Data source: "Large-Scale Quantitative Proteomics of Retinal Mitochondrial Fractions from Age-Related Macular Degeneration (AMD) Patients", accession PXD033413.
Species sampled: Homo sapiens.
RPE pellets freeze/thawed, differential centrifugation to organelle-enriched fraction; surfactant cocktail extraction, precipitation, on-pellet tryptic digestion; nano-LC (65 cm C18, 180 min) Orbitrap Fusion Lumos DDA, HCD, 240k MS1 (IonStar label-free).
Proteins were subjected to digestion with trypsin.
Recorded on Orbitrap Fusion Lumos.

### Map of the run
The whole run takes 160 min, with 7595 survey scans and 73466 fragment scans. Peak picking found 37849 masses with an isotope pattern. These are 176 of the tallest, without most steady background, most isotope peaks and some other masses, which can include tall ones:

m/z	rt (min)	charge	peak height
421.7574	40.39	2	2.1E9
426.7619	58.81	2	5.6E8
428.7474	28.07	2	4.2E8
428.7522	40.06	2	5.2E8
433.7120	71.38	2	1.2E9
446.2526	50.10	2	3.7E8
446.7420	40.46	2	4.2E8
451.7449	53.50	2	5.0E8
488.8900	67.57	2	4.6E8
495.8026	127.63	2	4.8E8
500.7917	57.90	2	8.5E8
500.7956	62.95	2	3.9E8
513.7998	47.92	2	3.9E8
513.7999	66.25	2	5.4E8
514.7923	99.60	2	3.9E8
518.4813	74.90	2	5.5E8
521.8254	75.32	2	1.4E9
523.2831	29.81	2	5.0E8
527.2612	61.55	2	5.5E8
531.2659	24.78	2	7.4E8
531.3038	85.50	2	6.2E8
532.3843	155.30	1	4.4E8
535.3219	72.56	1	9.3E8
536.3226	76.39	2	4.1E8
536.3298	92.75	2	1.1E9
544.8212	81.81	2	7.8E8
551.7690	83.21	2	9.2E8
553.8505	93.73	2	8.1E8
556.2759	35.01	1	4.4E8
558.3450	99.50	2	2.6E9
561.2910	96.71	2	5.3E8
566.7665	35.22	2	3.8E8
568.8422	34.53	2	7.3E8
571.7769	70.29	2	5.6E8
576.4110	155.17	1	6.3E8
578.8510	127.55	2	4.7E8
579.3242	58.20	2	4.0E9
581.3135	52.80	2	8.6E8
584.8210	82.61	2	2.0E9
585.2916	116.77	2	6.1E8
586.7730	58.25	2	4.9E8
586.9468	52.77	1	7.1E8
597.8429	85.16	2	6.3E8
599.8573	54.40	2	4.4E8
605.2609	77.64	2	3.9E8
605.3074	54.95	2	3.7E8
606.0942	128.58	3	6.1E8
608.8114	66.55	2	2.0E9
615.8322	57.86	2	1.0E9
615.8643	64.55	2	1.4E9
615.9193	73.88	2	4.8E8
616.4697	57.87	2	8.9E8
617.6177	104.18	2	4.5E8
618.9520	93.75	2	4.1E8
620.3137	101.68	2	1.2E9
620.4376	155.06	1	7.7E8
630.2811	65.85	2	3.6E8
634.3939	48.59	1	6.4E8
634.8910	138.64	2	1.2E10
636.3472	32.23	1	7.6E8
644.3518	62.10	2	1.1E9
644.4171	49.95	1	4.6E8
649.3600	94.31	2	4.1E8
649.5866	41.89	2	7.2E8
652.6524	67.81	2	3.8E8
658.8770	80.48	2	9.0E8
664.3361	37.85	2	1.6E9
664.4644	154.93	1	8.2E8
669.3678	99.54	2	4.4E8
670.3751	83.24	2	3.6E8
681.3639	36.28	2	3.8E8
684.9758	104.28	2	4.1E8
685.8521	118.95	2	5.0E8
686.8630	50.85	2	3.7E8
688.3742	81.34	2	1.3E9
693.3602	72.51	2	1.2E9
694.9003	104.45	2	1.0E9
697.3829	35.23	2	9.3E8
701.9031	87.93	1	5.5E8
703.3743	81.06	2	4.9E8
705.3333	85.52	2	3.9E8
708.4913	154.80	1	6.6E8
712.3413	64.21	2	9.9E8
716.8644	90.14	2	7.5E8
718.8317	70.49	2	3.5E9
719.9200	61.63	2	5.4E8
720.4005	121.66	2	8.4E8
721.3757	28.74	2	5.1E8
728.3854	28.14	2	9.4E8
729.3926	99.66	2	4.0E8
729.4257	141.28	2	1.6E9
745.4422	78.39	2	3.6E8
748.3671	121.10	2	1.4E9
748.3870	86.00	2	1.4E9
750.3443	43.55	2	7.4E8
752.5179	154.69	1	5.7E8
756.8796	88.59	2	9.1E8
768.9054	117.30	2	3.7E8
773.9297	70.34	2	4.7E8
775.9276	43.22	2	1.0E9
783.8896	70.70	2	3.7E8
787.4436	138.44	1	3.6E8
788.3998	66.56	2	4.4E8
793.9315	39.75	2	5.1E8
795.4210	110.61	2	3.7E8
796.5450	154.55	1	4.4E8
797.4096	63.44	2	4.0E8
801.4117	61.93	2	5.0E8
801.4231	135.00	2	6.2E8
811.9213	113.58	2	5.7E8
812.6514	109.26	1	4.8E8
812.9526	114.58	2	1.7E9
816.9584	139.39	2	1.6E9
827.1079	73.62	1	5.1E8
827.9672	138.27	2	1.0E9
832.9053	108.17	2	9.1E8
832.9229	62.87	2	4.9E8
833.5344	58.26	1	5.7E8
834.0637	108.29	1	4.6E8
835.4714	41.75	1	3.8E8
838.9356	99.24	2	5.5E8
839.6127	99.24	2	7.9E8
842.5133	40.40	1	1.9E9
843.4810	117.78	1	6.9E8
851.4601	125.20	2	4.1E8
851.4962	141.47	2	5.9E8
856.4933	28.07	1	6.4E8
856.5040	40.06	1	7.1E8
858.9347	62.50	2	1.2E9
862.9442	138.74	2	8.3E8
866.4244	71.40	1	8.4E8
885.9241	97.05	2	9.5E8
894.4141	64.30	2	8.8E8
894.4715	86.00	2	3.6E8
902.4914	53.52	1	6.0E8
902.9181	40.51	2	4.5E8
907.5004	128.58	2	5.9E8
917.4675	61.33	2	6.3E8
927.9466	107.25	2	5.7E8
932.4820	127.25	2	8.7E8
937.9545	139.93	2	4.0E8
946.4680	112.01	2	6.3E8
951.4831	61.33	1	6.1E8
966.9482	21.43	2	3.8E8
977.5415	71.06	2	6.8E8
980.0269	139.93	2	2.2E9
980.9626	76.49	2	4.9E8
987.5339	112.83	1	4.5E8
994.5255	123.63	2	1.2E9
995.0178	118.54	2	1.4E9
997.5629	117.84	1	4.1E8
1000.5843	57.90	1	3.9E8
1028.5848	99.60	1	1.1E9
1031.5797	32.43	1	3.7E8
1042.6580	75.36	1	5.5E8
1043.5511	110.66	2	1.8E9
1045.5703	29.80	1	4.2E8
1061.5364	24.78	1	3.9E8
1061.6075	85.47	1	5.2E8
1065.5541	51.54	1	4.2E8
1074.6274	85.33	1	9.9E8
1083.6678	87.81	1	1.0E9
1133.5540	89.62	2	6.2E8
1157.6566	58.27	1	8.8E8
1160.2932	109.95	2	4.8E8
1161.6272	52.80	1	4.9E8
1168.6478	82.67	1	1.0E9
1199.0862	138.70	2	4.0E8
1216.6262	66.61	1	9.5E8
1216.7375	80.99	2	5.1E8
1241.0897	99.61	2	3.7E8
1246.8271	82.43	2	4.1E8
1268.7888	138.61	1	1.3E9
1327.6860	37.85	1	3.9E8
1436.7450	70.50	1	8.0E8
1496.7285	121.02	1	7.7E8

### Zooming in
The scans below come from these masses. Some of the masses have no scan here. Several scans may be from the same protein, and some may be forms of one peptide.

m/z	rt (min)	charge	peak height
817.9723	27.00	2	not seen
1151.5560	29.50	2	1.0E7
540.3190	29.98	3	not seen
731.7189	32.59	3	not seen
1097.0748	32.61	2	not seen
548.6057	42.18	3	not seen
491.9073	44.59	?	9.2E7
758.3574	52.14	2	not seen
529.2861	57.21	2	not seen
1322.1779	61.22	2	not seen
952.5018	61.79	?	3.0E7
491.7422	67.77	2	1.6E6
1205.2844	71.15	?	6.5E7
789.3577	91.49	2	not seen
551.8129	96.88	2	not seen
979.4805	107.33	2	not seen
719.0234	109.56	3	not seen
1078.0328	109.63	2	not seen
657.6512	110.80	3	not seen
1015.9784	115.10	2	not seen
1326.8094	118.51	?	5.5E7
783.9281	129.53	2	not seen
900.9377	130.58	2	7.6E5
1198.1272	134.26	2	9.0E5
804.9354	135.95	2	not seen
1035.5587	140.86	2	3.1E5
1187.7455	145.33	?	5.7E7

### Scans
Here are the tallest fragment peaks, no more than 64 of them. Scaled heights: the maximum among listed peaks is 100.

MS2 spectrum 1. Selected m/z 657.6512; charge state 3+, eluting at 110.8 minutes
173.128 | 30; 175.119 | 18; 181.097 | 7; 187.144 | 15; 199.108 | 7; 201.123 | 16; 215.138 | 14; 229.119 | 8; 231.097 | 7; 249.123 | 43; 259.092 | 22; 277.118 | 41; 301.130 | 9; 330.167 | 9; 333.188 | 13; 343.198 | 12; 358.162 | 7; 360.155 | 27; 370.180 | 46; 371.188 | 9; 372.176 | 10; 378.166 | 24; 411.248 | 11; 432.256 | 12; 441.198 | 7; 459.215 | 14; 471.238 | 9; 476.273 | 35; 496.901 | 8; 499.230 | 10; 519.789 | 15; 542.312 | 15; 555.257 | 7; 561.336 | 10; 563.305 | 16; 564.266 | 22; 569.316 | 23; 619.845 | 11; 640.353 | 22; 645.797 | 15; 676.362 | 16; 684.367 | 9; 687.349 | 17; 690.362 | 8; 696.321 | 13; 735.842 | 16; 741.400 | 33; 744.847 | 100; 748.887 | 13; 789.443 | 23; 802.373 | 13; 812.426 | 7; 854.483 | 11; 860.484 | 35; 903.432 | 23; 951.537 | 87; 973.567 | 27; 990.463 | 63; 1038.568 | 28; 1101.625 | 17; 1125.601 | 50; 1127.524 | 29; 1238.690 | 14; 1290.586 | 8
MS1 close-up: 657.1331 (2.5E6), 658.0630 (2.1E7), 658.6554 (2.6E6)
Ions assigned: 175.119 y1, 370.180 b3, 411.248 y3, 499.230 int. PTYH, 555.257 y9-H2O^2, 564.266 y9^2, 645.797 y10^2, 696.321 y11^2, 735.842 y12-H2O^2, 744.847 y12^2, 903.432 y7, 990.463 y8, 1127.524 y9, 1290.586 y10
Peptide: C[Pyro-carbamidomethyl]LLIPTYHSTDFEVHR (likely, 70%) or something unlisted (long shot, 30%)
Source protein: Dolichyl pyrophosphate Glc1Man9GlcNAc2 alpha-1,3-glucosyltransferase (ALG8, Q9BVK2), if the peptide is right

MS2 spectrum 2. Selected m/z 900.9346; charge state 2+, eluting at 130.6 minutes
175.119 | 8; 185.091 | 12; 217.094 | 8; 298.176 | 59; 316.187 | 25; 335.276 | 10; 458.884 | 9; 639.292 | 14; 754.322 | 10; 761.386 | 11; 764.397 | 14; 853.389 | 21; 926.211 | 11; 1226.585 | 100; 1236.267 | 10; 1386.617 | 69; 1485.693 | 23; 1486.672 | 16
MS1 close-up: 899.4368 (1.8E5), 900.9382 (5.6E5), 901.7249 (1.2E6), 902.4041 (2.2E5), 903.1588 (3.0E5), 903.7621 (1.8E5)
Ions assigned: 175.119 y1, 185.091 b2-H2O, 298.176 b3-H2O, 316.187 b3, 639.292 y5, 754.322 y6, 853.389 y7, 1226.585 y10, 1386.617 y11, 1485.693 y12
Peptide: TTLVC[Carbamidomethyl]PYLVDT[Formyl]GMFR (very likely, 85%) or something unlisted (long shot, 15%)
Source protein: Retinol dehydrogenase 10 (RDH10, Q8IZV5)

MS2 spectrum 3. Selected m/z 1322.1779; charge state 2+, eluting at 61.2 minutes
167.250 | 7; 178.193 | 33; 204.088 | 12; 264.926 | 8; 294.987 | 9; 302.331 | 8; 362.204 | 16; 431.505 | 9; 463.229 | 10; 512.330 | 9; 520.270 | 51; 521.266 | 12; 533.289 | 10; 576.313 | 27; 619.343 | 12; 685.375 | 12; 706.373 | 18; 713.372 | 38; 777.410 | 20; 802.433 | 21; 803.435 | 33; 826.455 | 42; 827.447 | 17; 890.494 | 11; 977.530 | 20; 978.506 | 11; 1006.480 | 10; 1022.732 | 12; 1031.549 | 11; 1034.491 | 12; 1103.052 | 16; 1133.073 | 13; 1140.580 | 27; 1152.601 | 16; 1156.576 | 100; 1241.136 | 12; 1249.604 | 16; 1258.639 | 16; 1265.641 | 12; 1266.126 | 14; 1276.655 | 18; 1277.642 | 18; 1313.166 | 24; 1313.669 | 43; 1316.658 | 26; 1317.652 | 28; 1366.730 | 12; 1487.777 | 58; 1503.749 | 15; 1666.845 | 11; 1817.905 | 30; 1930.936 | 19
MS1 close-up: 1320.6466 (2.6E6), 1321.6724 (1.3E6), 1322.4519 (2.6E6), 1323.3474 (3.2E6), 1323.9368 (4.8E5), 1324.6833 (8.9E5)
Ions assigned: 362.204 y3, 463.229 int. PEVH, 520.270 y5, 576.313 b5, 619.343 y6, 685.375 a6, 706.373 y7, 713.372 b6, 777.410 y8, 826.455 b7, 890.494 y9, 977.530 y10, 1103.052 y20^2, 1133.073 b21-NH3^2, 1140.580 y11, 1152.601 y21^2, 1156.576 b10, 1265.641 y23^2, 1277.642 y12, 1313.166 p-H2O^2, 1313.669 p-NH3^2, 1366.730 b12, 1487.777 y14, 1503.749 b13, 1666.845 b14, 1817.905 y17
Peptide: IPEVHHISQDPLHYSIASVSASQK (near certain, 99%)
Source protein: D-glutamate cyclase, mitochondrial (DGLUCY, Q7Z3D6)

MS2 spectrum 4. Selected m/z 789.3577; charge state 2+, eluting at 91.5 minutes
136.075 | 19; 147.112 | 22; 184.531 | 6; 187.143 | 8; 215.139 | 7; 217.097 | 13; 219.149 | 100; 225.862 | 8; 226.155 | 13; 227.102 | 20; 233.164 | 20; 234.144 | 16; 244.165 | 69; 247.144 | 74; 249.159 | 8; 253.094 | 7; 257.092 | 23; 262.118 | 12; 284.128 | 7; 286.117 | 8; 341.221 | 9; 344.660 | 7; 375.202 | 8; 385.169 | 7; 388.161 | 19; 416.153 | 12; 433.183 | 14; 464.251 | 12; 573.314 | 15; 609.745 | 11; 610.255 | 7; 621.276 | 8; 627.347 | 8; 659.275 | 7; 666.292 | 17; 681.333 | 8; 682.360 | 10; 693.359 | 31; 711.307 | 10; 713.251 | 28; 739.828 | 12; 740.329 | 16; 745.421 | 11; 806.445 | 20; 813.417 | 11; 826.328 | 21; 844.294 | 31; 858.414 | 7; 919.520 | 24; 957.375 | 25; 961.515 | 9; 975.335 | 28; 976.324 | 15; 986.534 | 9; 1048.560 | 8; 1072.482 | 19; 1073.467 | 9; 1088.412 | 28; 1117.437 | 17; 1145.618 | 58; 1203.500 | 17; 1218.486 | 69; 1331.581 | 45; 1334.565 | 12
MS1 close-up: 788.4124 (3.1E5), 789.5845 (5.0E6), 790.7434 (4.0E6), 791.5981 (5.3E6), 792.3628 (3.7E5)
Ions assigned: 147.112 y1, 187.143 int. IT-CO, 215.139 int. IT, 219.149 a2, 226.155 y2-H2O, 244.165 y2, 247.144 b2, 253.094 int. HD, 375.202 y3, 609.745 y10^2, 621.276 y5, 666.292 y11^2, 739.828 y12^2, 740.329 y6-H2O, 1072.482 b9, 1117.437 y9, 1203.500 b10, 1218.486 y10, 1331.581 y11, 1334.565 b11
Peptide: VFITDD[Dehydrated]FHDMMPK (long shot, 30%) or VFITD[Dehydrated]DFHDMMPK (long shot, 30%) or VFITDDFHD[Dehydrated]MMPK (long shot, 20%) or something unlisted (long shot, 20%)
The site of the modification is ambiguous.
Source protein: Endoplasmin (HSP90B1, P14625), if the peptide is right

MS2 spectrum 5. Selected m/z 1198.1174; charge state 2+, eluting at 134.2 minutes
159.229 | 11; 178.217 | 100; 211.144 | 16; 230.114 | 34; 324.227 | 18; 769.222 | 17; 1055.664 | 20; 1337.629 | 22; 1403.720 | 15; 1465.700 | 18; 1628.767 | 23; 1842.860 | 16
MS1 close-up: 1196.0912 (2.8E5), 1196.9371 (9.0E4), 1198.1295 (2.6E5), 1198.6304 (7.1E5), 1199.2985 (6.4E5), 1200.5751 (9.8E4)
Ions assigned: 230.114 b2, 324.227 int. IPI, 1337.629 y13, 1465.700 y14, 1628.767 y15
Peptide: TQIPILTYQGGSVEAAQAFLC[Carbamidomethyl]K (toss-up, 60%) or something unlisted (toss-up, 40%)
Source protein: D-glutamate cyclase, mitochondrial (DGLUCY, Q7Z3D6), if the peptide is right

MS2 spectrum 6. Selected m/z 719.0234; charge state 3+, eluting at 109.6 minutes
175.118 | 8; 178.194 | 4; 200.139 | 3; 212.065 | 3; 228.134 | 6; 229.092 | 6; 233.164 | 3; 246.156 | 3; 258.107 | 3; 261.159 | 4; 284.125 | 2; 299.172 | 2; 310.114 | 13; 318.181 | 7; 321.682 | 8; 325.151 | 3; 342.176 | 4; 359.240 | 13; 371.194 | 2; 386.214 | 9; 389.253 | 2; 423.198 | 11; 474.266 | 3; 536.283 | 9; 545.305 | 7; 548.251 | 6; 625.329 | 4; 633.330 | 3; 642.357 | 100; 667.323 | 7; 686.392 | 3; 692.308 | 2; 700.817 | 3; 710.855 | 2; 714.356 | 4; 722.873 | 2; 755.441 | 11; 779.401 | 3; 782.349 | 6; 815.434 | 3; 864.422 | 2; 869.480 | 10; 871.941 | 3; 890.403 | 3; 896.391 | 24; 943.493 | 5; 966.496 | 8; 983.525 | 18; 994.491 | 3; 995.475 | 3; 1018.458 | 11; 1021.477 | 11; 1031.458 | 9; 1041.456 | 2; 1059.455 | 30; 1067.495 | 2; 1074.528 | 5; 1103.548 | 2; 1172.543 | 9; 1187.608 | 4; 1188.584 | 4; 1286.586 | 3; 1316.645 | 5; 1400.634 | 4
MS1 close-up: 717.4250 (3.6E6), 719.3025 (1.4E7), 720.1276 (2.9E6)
Ions assigned: 175.118 y1, 200.139 int. IN-CO, 228.134 int. IN, 229.092 int. NN, 246.156 y2, 284.125 int. PAD, 310.114 b3, 321.682 y6^2, 342.176 int. INN, 359.240 y3, 371.194 int. ADIA, 423.198 b4, 474.266 y4, 536.283 b5, 545.305 y5, 625.329 y6-NH3, 642.357 y6, 667.323 b6, 692.308 b13-NH3^2, 700.817 b13^2, 755.441 y7, 782.349 b7, 869.480 y8, 890.403 b17-NH3^2, 896.391 b9, 966.496 y9-NH3, 983.525 y9, 1031.458 a10, 1059.455 b10, 1172.543 b11, 1286.586 b12, 1400.634 b13
Peptide: DGHLLMDGGYINNLPADIAR (near certain, 99%)
Source protein: Patatin-like phospholipase domain-containing protein 6 (PNPLA6, Q8IY17)

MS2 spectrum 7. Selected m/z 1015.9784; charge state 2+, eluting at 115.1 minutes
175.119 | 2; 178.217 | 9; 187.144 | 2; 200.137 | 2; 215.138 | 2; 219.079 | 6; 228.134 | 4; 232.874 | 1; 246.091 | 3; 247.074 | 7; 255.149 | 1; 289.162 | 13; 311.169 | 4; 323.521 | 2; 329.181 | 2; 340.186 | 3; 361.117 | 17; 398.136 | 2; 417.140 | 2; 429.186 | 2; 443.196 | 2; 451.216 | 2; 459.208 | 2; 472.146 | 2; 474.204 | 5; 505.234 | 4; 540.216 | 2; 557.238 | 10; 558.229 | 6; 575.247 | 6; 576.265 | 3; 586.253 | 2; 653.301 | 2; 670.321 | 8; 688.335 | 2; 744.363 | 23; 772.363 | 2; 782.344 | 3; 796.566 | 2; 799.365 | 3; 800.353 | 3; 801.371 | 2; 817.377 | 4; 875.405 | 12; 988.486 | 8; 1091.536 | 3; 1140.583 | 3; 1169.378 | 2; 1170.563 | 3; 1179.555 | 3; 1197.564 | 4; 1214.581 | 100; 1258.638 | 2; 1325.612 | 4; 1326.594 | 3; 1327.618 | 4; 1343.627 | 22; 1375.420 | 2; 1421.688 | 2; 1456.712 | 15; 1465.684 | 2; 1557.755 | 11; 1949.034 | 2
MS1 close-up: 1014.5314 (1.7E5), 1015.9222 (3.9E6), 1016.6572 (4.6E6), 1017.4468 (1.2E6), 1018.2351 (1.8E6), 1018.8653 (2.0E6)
Ions assigned: 175.119 y1, 187.144 int. LT-CO, 200.137 int. NL-CO, 215.138 int. LT, 219.079 a2, 228.134 int. NL, 246.091 int. MN, 247.074 b2, 289.162 y2, 311.169 int. NLT-H2O, 329.181 int. NLT, 340.186 int. LEP, 361.117 b3, 474.204 b4, 505.234 y4, 557.238 b5-H2O, 558.229 b5-NH3, 575.247 b5, 670.321 b6-H2O, 688.335 b6, 744.363 y7, 799.365 b7-H2O, 800.353 b7-NH3, 817.377 b7, 875.405 y8, 988.486 y9, 1197.564 y11-NH3, 1214.581 y11, 1325.612 y12-H2O, 1326.594 y12-NH3, 1343.627 y12, 1456.712 y13, 1557.755 y14
Peptide: DMNLTLEPEIMPAATDNR (near certain, 99%)
Source protein: Aminoacylase-1 (ACY1, Q03154)

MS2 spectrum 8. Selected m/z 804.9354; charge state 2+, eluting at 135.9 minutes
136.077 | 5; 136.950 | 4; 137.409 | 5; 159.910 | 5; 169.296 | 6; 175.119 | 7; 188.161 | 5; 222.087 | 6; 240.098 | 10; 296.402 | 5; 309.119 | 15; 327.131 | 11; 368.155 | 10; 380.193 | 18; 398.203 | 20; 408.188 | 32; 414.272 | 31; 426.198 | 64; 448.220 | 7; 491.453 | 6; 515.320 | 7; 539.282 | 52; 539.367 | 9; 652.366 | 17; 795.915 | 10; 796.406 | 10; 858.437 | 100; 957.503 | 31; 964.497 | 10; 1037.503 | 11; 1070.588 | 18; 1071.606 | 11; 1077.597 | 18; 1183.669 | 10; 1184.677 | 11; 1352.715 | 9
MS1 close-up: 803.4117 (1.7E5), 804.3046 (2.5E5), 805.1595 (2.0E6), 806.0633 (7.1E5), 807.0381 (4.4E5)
Ions assigned: 222.087 b2-H2O, 240.098 b2, 309.119 b3-H2O, 327.131 b3, 398.203 a4, 408.188 b4-H2O, 414.272 y4, 426.198 b4, 515.320 y5, 539.282 b5, 652.366 b6, 858.437 y8, 957.503 y9, 1070.588 y10, 1183.669 y11, 1184.677 y11 iso1
Peptide: [Gln->pyro-Glu]-QQSVLLVPMDTPGIK (near certain, 99%)
Source protein: Acyl-CoA dehydrogenase family member 10 (ACAD10, Q6JQN1)

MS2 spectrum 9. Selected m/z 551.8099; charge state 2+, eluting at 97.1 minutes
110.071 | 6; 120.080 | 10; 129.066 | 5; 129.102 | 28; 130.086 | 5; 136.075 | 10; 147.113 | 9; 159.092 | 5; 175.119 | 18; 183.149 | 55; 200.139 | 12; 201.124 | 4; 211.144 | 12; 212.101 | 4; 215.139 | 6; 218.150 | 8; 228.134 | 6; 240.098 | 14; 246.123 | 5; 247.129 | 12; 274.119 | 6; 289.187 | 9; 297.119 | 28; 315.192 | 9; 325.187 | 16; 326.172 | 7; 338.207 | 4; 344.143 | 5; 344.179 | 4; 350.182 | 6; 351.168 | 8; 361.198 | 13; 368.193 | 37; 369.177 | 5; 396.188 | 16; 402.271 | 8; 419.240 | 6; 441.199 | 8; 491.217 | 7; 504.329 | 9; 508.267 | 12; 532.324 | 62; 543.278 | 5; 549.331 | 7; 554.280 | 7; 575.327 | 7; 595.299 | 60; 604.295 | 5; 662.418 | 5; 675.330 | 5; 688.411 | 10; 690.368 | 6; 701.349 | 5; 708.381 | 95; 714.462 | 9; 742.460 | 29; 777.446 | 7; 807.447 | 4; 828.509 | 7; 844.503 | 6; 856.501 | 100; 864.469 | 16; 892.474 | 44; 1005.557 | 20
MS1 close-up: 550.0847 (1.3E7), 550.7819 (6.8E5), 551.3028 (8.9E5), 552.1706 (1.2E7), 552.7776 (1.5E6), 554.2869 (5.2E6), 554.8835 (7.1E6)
Ions assigned: 120.080 immonium F, 129.102 y1-H2O, 130.086 y1-NH3, 147.113 y1, 183.149 a2, 200.139 y2-H2O, 201.124 y2-NH3, 211.144 b2, 218.150 y2, 289.187 y3, 326.172 b3, 344.143 int. IDD, 402.271 y4, 441.199 b4, 549.331 y5, 554.280 b5, 662.418 y6, 701.349 b6, 777.446 y7, 892.474 y8, 1005.557 y9
Peptide: PIDDLFLAAK (near certain, 99%)
Source protein: D-glutamate cyclase, mitochondrial (DGLUCY, Q7Z3D6)

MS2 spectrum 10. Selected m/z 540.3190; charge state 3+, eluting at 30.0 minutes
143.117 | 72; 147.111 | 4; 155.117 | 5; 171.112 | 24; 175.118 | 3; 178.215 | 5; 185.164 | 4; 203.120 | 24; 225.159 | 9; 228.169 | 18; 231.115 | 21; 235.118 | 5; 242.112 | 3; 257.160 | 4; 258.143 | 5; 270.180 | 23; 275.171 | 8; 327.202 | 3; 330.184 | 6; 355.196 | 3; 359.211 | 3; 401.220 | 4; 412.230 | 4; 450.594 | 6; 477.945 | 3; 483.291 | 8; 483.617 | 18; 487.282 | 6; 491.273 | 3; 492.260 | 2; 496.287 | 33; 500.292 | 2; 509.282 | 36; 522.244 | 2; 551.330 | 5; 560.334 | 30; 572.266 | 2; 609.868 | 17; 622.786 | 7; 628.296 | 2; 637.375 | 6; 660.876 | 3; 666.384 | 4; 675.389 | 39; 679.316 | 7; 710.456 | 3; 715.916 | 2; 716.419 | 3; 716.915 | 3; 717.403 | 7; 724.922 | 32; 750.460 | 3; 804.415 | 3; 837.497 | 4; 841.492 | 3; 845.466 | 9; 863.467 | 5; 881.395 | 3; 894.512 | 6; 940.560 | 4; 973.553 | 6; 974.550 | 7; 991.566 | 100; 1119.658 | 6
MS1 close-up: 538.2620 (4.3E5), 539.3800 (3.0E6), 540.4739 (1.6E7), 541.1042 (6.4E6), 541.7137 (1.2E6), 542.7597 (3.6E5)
Ions assigned: 143.117 a2, 147.111 y1, 171.112 b2, 203.120 int. VM-CO, 228.169 int. VK, 231.115 int. VM, 235.118 int. PH, 242.112 int. PGS, 257.160 y2-H2O, 258.143 y2-NH3, 270.180 b3, 275.171 y2, 330.184 int. VMV, 355.196 int. PGSI, 359.211 int. MVK, 401.220 b4, 412.230 y3, 450.594 y12^3, 483.291 int. PGSIK, 483.617 y13^3, 487.282 y9-H2O^2, 491.273 y4-H2O, 492.260 y4-NH3, 496.287 y9^2, 500.292 b5, 509.282 y4, 551.330 y10-H2O^2, 560.334 y10^2, 609.868 y11^2, 637.375 y5, 666.384 y12-H2O^2, 675.389 y12^2, 715.916 y13-H2O^2, 716.419 y13-H2O^2 iso1, 716.915 y13-H2O^2 iso2, 724.922 y13^2, 750.460 y6, 837.497 y7, 894.512 y8, 973.553 y9-H2O, 974.550 y9-H2O iso1, 991.566 y9, 1119.658 y10
Peptide: GLVMVKPGSIKPHQK (near certain, 99%)
Source protein: Elongation factor Tu, mitochondrial (TUFM, P49411)

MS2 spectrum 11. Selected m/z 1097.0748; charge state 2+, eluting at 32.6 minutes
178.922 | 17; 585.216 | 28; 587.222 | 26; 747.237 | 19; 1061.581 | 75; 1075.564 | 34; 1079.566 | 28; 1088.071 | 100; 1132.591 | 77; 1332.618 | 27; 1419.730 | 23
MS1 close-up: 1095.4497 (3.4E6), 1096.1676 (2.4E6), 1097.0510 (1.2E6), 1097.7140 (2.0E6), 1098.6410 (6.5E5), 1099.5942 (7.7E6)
Ions assigned: 1061.581 y10, 1088.071 p-H2O^2, 1132.591 b11, 1419.730 b14
Peptide: KVSQSTSSLVDTSVSATSRPR (toss-up, 60%) or something unlisted (toss-up, 40%)
Source protein: Patatin-like phospholipase domain-containing protein 6 (PNPLA6, Q8IY17), if the peptide is right

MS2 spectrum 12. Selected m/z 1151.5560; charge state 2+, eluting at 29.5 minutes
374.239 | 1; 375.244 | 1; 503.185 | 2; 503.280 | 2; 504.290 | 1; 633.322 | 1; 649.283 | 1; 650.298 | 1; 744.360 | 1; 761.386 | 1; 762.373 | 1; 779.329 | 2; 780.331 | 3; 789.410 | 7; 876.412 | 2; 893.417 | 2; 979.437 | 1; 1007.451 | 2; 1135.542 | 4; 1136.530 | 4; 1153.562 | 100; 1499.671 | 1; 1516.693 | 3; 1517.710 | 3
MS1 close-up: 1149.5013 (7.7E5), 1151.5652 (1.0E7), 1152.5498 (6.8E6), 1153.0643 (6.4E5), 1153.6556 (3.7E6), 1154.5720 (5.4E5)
Ions assigned: no ion series assigned
Peptide: no reliable match

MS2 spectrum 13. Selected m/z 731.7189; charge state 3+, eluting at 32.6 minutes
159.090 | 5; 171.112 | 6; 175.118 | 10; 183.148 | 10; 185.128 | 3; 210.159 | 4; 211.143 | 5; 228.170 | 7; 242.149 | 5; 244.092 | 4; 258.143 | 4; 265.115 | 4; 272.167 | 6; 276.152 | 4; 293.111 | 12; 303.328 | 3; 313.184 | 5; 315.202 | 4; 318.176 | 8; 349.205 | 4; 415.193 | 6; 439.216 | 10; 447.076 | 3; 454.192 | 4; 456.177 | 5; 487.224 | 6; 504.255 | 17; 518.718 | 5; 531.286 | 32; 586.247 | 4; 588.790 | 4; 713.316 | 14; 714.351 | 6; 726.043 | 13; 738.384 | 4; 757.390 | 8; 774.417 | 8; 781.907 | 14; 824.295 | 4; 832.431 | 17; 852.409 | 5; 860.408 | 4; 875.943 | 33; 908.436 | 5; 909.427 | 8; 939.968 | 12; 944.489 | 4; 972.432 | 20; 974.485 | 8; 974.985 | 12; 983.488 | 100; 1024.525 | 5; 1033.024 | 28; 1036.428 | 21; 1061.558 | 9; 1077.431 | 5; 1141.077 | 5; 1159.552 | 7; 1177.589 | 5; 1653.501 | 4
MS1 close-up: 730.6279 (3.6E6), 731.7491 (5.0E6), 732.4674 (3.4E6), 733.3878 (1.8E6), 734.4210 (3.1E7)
Ions assigned: 175.118 y1, 210.159 b2-H2O, 211.143 b2-NH3, 228.170 b2, 258.143 int. VSA, 272.167 y2, 315.202 b3, 531.286 y10^2, 588.790 y11^2, 726.043 p-NH3^3, 738.384 y14^2, 757.390 y7-NH3, 774.417 y7, 781.907 y15^2, 832.431 y16^2, 875.943 y17^2, 939.968 y18^2, 974.485 y19-H2O^2, 974.985 y19-NH3^2, 983.488 y19^2, 1024.525 y20-NH3^2, 1033.024 y20^2, 1061.558 y10, 1159.552 y11-NH3
Peptide: KVSQSTSSLVDTSVSATSRPR (near certain, 99%)
Source protein: Patatin-like phospholipase domain-containing protein 6 (PNPLA6, Q8IY17)

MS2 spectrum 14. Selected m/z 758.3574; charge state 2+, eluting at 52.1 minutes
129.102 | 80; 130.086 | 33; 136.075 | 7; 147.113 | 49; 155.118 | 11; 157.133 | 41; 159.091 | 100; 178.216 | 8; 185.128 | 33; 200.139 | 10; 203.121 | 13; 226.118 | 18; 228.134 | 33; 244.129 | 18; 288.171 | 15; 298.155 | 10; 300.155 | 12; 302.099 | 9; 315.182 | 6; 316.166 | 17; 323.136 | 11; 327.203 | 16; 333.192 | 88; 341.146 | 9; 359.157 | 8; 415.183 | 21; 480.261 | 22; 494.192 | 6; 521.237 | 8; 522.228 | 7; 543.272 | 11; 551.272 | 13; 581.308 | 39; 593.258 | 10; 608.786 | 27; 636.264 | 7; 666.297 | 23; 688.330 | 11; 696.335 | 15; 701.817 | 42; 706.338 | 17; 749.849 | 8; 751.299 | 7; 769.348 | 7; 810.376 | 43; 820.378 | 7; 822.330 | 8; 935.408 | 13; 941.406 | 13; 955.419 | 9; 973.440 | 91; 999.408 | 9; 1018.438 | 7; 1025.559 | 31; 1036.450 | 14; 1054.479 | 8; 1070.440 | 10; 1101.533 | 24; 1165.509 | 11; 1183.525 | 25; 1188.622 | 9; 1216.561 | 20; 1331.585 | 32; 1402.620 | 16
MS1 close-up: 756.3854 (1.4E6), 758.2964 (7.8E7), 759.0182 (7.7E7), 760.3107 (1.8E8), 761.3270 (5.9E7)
Ions assigned: 129.102 y1-H2O, 130.086 y1-NH3, 136.075 immonium Y, 147.113 y1, 157.133 a2, 159.091 immonium W, 185.128 b2, 244.129 int. DK, 300.155 b3, 302.099 int. ADD, 315.182 y2-H2O, 316.166 y2-NH3, 333.192 y2, 359.157 int. DDK, 415.183 b4, 480.261 y3, 521.237 int. DKYN, 543.272 b5, 551.272 y8^2, 581.308 y4, 608.786 y9^2, 666.297 y10^2, 688.330 b6-H2O, 696.335 y5, 701.817 y11^2, 706.338 b6, 749.849 p-NH3^2, 810.376 y6, 820.378 b7, 935.408 b8, 973.440 y7, 1018.438 b9-H2O, 1036.450 b9, 1101.533 y8, 1165.509 b10-H2O, 1183.525 b10, 1216.561 y9, 1331.585 y10, 1402.620 y11
Peptide: IADDKYNDTFWK (near certain, 99%)
Source protein: Endoplasmin (HSP90B1, P14625)

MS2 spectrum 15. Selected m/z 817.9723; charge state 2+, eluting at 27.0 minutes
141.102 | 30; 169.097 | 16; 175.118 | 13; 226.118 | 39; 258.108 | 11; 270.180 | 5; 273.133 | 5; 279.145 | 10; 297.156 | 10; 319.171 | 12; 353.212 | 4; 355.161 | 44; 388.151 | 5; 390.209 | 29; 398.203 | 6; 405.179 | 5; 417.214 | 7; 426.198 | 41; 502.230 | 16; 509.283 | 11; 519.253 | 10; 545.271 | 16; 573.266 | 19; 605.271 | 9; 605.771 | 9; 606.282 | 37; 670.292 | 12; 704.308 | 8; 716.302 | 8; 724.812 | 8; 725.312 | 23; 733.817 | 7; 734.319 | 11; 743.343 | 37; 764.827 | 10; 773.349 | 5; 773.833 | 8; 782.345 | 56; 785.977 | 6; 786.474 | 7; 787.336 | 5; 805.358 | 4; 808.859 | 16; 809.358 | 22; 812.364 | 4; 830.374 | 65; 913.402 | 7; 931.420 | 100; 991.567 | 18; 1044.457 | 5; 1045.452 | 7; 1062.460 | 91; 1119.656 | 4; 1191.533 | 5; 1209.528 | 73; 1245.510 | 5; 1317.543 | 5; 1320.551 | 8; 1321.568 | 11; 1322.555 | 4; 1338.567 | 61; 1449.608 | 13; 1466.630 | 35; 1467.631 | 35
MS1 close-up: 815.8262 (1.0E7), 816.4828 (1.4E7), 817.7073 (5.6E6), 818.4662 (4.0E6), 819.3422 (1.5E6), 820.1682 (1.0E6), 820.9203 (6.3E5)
Compared with scan 10, the neutral mass is about 15.99 Da heavier. Recurring here: that scan's b3, y4, y9 and y10. Shifted by that mass: that scan's b4 to 417.214.
Ions assigned: 270.180 b3, 417.214 b4, 509.283 y4, 785.977 p-CH4SO^2, 786.474 p-CH4SO^2 iso1, 991.567 y9, 1119.656 y10
Peptide: GLVM[Oxidation]VKPGSIKPHQK (very likely, 90%)
Source protein: Elongation factor Tu, mitochondrial (TUFM, P49411)

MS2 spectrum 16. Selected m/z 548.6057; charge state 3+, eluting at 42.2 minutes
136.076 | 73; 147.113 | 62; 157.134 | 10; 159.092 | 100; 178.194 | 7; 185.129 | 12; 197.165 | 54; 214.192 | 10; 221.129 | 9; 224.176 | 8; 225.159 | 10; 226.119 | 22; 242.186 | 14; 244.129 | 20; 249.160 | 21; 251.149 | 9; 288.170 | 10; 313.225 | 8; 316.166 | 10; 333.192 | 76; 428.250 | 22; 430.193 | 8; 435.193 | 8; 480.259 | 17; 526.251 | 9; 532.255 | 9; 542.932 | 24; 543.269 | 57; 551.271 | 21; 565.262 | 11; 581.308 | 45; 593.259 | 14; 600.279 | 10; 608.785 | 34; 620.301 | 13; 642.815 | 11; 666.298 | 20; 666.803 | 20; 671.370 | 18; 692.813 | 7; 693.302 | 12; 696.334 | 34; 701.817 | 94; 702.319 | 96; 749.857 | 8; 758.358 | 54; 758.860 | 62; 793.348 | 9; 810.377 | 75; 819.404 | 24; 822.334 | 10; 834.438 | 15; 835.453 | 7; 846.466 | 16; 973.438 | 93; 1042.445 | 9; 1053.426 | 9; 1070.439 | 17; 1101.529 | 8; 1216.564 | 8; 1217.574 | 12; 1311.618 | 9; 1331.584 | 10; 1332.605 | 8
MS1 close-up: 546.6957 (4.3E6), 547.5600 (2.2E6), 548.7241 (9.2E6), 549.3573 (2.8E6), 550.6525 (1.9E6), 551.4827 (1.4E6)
Against scan 14, the neutral mass is about 128.10 Da heavier. Shared peaks include scan 14's y7, y8, y8^2, y9, y9^2, y10, y10^2 and y11^2. Moved by the same mass: scan 14's b2 to 313.225 (b3 here), b3 to 428.250 (b4 here), b5 to 671.370 (b6 here), b6 to 834.438 (b7 here), b10 to 1311.618 (b11 here).
Ions assigned: 136.076 immonium Y, 147.113 y1, 157.134 int. IA-CO, 159.092 immonium W, 185.129 int. IA, 214.192 a2, 224.176 b2-H2O, 225.159 b2-NH3, 242.186 b2, 244.129 int. DK, 313.225 b3, 316.166 y2-NH3, 333.192 y2, 428.250 b4, 430.193 int. ADDK, 480.259 y3, 526.251 b5-NH3, 532.255 b9^2, 542.932 p-NH3^3, 551.271 y8^2, 581.308 y4, 608.785 y9^2, 666.298 y10^2, 666.803 y10^2 iso1, 671.370 b6, 692.813 y11-H2O^2, 693.302 y11-NH3^2, 696.334 y5, 701.817 y11^2, 702.319 y11^2 iso1, 758.358 y12^2, 758.860 y12^2 iso1, 793.348 y6-NH3, 810.377 y6, 834.438 b7, 973.438 y7, 1101.529 y8, 1216.564 y9, 1217.574 y9 iso1, 1311.618 b11, 1331.584 y10
Peptide: KIADDKYNDTFWK (near certain, 99%)
Source protein: Endoplasmin (HSP90B1, P14625)

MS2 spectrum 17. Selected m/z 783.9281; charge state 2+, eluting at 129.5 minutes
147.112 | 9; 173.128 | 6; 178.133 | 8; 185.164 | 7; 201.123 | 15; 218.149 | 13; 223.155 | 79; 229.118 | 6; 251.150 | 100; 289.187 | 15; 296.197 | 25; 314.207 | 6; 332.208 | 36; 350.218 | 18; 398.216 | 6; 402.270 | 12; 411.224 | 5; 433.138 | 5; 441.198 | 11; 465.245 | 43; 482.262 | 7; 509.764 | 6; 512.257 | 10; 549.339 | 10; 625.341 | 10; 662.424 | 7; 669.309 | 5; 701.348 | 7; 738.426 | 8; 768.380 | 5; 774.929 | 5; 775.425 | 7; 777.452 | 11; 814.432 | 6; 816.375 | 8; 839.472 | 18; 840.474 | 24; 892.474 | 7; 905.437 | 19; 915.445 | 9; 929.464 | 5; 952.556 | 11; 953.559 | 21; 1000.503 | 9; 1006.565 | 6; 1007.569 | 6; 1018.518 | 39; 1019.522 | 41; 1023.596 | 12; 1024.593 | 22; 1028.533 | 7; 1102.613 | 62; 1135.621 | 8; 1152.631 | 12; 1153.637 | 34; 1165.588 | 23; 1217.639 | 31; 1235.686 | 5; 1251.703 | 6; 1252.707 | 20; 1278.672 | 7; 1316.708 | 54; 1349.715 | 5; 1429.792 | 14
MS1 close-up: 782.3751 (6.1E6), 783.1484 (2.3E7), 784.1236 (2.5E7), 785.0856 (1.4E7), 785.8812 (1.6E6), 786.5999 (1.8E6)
Against scan 9, this peptide measures about 464.24 Da heavier. The peaks in common include that scan's y1, y2, y3, y4, y5, y6, y7 and y8. Moved by the same mass: that scan's b4 to 905.437 (b8 here), b5 to 1018.518 (b9 here), b6 to 1165.588 (b10 here).
Ions assigned: 147.112 y1, 201.123 y2-NH3, 218.149 y2, 223.155 a2, 229.118 int. ID, 251.150 b2, 289.187 y3, 332.208 b3-H2O, 350.218 b3, 402.270 y4, 441.198 int. DPID, 465.245 b4, 509.764 b9^2, 549.339 y5, 662.424 y6, 701.348 int. PIDDLF, 774.929 p-H2O^2, 775.425 p-H2O^2 iso1, 777.452 y7, 892.474 y8, 905.437 b8, 1000.503 b9-H2O, 1018.518 b9, 1019.522 b9 iso1, 1102.613 y10, 1165.588 b10, 1217.639 y11, 1278.672 b11, 1316.708 y12, 1349.715 b12, 1429.792 y13
Peptide: HLVDPIDDLFLAAK (near certain, 99%)
Source protein: D-glutamate cyclase, mitochondrial (DGLUCY, Q7Z3D6)
Likely also present: ISIVEALTLLNNHK/2 at m/z 782.95, with 314.207 b3, 398.216 y3, 512.257 y4, 625.341 y5, 738.426 y6, 839.472 y7, 952.556 y8, 1023.596 y9, 1152.631 y10, 1251.703 y11

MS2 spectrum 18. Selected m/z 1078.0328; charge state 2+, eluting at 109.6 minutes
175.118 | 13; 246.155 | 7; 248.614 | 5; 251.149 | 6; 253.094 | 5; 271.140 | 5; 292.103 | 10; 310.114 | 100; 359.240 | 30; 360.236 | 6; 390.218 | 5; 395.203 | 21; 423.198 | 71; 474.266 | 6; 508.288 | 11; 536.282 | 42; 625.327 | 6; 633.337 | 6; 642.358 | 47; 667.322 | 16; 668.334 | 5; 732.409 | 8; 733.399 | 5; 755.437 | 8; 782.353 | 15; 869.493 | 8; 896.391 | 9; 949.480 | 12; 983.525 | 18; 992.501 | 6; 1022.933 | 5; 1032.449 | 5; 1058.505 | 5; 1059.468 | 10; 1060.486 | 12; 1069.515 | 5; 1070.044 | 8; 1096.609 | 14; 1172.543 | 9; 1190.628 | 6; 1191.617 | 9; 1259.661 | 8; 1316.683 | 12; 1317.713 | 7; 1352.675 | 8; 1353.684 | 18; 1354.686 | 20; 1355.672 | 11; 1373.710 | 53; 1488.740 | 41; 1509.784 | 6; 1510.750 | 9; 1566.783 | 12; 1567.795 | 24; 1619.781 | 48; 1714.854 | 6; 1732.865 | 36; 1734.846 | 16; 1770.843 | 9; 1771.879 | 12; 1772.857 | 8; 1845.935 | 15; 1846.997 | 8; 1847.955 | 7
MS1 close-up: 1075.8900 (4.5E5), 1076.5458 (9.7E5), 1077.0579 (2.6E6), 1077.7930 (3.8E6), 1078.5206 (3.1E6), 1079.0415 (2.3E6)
Same neutral mass as scan 6, in a different charge state and at about the same time. The peaks in common include that scan's b11, y1, y2, y3, y4, y6, y7 and y9.
Ions assigned: 175.118 y1, 246.155 y2, 251.149 int. HL, 292.103 b3-H2O, 310.114 b3, 359.240 y3, 395.203 a4, 423.198 b4, 474.266 y4, 508.288 a5, 536.282 b5, 625.327 y6-NH3, 642.358 y6, 667.322 b6, 755.437 y7, 782.353 b7, 896.391 b9, 983.525 y9, 1069.515 p-NH3^2, 1096.609 y10, 1172.543 b11, 1259.661 y11, 1316.683 y12, 1373.710 y13, 1488.740 y14, 1619.781 y15, 1714.854 y16-H2O, 1732.865 y16, 1845.935 y17
Peptide: DGHLLMDGGYINNLPADIAR (near certain, 99%)
Source protein: Patatin-like phospholipase domain-containing protein 6 (PNPLA6, Q8IY17)

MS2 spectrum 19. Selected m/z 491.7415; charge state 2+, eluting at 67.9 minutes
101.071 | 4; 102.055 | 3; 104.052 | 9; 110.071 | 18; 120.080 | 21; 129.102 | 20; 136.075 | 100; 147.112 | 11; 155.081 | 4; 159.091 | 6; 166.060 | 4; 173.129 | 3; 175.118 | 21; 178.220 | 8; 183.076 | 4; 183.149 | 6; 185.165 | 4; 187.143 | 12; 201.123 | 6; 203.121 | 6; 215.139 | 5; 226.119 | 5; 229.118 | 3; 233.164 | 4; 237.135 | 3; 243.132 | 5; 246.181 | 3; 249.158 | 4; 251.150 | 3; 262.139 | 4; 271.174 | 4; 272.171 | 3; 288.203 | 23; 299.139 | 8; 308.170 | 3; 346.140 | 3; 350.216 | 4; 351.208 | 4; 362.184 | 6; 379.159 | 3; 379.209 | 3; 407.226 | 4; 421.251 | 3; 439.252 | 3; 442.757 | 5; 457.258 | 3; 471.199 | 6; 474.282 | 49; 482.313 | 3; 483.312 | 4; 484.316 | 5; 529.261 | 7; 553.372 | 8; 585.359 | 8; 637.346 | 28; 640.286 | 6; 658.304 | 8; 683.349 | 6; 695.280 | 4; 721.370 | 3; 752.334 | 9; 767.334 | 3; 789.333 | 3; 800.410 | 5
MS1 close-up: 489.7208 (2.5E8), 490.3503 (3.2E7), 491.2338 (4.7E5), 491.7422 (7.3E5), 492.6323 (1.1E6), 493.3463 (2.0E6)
Ions assigned: 102.055 immonium E, 136.075 immonium Y, 155.081 a2, 159.091 immonium W, 175.118 y1, 183.076 b2, 271.174 y2-NH3, 288.203 y2, 346.140 b3, 457.258 y3-NH3, 474.282 y3, 637.346 y4, 695.280 b5, 800.410 y5
Peptide: [Glu->pyro-Glu]-EAYYWLR (likely, 75%) or something unlisted (long shot, 25%)
Source protein: Dolichyl-diphosphooligosaccharide--protein glycosyltransferase subunit STT3A (STT3A, P46977), if the peptide is right

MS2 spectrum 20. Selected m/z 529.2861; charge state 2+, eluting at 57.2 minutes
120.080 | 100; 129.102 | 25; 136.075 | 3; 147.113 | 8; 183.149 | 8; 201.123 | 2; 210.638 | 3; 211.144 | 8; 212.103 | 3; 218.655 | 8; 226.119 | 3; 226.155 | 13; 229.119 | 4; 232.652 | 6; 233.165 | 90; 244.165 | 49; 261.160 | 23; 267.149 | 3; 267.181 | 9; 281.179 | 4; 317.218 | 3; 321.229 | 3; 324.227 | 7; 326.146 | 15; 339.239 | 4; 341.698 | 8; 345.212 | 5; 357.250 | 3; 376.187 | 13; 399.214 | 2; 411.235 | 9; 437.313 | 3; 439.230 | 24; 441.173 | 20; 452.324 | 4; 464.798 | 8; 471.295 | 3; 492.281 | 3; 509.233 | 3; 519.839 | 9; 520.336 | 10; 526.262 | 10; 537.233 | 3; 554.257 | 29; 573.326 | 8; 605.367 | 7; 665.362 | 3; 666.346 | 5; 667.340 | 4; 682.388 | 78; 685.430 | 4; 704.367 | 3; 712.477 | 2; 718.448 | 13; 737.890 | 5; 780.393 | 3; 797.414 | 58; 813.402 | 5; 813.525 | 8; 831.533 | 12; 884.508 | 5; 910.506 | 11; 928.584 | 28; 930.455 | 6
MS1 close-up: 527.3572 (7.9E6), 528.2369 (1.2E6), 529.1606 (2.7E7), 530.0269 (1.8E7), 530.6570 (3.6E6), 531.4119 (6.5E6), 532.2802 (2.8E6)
Ions assigned: 120.080 immonium F, 129.102 y1-H2O, 147.113 y1, 183.149 int. IP-CO, 201.123 int. LD-CO, 211.144 int. IP, 212.103 int. PN, 229.119 int. LD, 233.165 a2, 244.165 y2, 261.160 b2, 326.146 int. PNN, 341.698 y6^2, 357.250 y3, 376.187 b3, 399.214 y7^2, 439.230 int. PNNI, 441.173 int. DPNN, 471.295 y4, 665.362 y6-NH3, 682.388 y6, 780.393 y7-NH3, 797.414 y7, 910.506 y8
Peptide: FLDPNNIPK (near certain, 99%)
Source protein: Dolichyl pyrophosphate Glc1Man9GlcNAc2 alpha-1,3-glucosyltransferase (ALG8, Q9BVK2)
Likely also present: KPLIIFTPK/2 at m/z 528.84, with 226.155 b2, 339.239 b3, 345.212 y3, 452.324 b4, 492.281 y4, 605.367 y5, 712.477 b6, 718.448 y6, 813.525 b7, 831.533 y7, 928.584 y8

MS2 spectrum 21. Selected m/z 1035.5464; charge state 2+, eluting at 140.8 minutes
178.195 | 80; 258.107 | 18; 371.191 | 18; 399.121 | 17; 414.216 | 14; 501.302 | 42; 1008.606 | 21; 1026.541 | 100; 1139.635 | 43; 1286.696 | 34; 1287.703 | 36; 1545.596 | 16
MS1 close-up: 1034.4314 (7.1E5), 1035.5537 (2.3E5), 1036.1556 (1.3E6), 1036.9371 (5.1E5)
Ions assigned: 258.107 b3, 371.191 b4, 501.302 y4, 1026.541 y9, 1139.635 y10, 1286.696 y11, 1287.703 y11 iso1
Peptide: AEGLWNLFLPLEADPEKK (very likely, 90%)
Source protein: Acyl-CoA dehydrogenase family member 10 (ACAD10, Q6JQN1)

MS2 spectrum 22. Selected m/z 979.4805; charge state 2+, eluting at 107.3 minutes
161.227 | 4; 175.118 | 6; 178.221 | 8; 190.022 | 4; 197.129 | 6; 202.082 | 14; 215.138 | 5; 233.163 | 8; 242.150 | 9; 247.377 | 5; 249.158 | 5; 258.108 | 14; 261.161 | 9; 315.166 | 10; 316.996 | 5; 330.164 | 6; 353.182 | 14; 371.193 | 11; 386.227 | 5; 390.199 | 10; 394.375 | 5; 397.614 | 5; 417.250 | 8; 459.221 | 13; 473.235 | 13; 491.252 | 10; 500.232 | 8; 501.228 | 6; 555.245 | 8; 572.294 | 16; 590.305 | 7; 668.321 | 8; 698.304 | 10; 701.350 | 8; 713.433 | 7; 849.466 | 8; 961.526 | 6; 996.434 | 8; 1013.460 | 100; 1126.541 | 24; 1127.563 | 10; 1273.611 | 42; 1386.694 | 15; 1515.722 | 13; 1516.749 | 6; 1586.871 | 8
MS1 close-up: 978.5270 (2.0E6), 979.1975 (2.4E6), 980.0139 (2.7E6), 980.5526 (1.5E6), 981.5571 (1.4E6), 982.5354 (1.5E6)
Ions assigned: 175.118 y1, 202.082 b2, 233.163 int. IF-CO, 242.150 int. LQ, 258.108 int. QE, 261.161 int. IF, 315.166 b3, 353.182 int. LQE-H2O, 371.193 int. LQE, 390.199 int. EIF, 555.245 b5-NH3, 668.321 b6-NH3, 698.304 y5, 996.434 y8-NH3, 1013.460 y8, 1126.541 y9, 1273.611 y10, 1386.694 y11
Peptide: SNLQEIFLPAFPC[Carbamidomethyl]HER (near certain, 99%)
Source protein: Palmitoyltransferase ZDHHC4 (ZDHHC4, Q9NPG8)

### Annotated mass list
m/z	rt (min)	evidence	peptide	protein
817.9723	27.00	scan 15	GLVM[Oxidation]VKPGSIKPHQK	TUFM
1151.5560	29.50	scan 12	not assigned	-
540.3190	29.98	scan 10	GLVMVKPGSIKPHQK	TUFM
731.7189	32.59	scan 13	KVSQSTSSLVDTSVSATSRPR	PNPLA6
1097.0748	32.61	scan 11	KVSQSTSSLVDTSVSATSRPR (uncertain)	PNPLA6, if the peptide is right
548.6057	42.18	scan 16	KIADDKYNDTFWK	HSP90B1
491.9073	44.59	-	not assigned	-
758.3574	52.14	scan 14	IADDKYNDTFWK	HSP90B1
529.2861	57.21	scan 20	FLDPNNIPK	ALG8
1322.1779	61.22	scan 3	IPEVHHISQDPLHYSIASVSASQK	DGLUCY
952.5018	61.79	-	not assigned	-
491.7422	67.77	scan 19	[Glu->pyro-Glu]-EAYYWLR (uncertain)	STT3A, if the peptide is right
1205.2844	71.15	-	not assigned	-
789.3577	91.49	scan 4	VFITDD[Dehydrated]FHDMMPK (only a guess)	HSP90B1, if the peptide is right
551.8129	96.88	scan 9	PIDDLFLAAK	DGLUCY
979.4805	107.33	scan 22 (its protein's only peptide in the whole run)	SNLQEIFLPAFPC[Carbamidomethyl]HER	ZDHHC4 (rests on one peptide)
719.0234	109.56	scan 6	DGHLLMDGGYINNLPADIAR	PNPLA6
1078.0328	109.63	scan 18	DGHLLMDGGYINNLPADIAR	PNPLA6
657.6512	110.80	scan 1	C[Pyro-carbamidomethyl]LLIPTYHSTDFEVHR (uncertain)	ALG8, if the peptide is right
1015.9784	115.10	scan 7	DMNLTLEPEIMPAATDNR	ACY1
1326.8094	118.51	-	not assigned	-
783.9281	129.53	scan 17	HLVDPIDDLFLAAK	DGLUCY
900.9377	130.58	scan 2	TTLVC[Carbamidomethyl]PYLVDT[Formyl]GMFR	RDH10
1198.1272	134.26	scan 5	TQIPILTYQGGSVEAAQAFLC[Carbamidomethyl]K (uncertain)	DGLUCY, if the peptide is right
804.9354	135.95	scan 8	[Gln->pyro-Glu]-QQSVLLVPMDTPGIK	ACAD10
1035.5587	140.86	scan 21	AEGLWNLFLPLEADPEKK	ACAD10
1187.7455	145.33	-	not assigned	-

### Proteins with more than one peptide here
- Scans 3, 9 and 17: 3 peptides of D-glutamate cyclase, mitochondrial (DGLUCY, Q7Z3D6). These scans cover residues 271-294 and 455-468 of its 616 residues. Scan 5 may belong here too.
- Scans 6, 13 and 18: 2 peptides of Patatin-like phospholipase domain-containing protein 6 (PNPLA6, Q8IY17). These scans cover residues 114-134 and 1128-1147 of its 1375 residues. Scan 11 may belong here too.
- Scans 8 and 21: 2 peptides of Acyl-CoA dehydrogenase family member 10 (ACAD10, Q6JQN1). These scans cover residues 710-727 and 853-867 of its 1059 residues.
- Scans 14 and 16: 2 peptides of Endoplasmin (HSP90B1, P14625). These scans cover residues 474-486 of its 803 residues. Scan 4 may belong here too.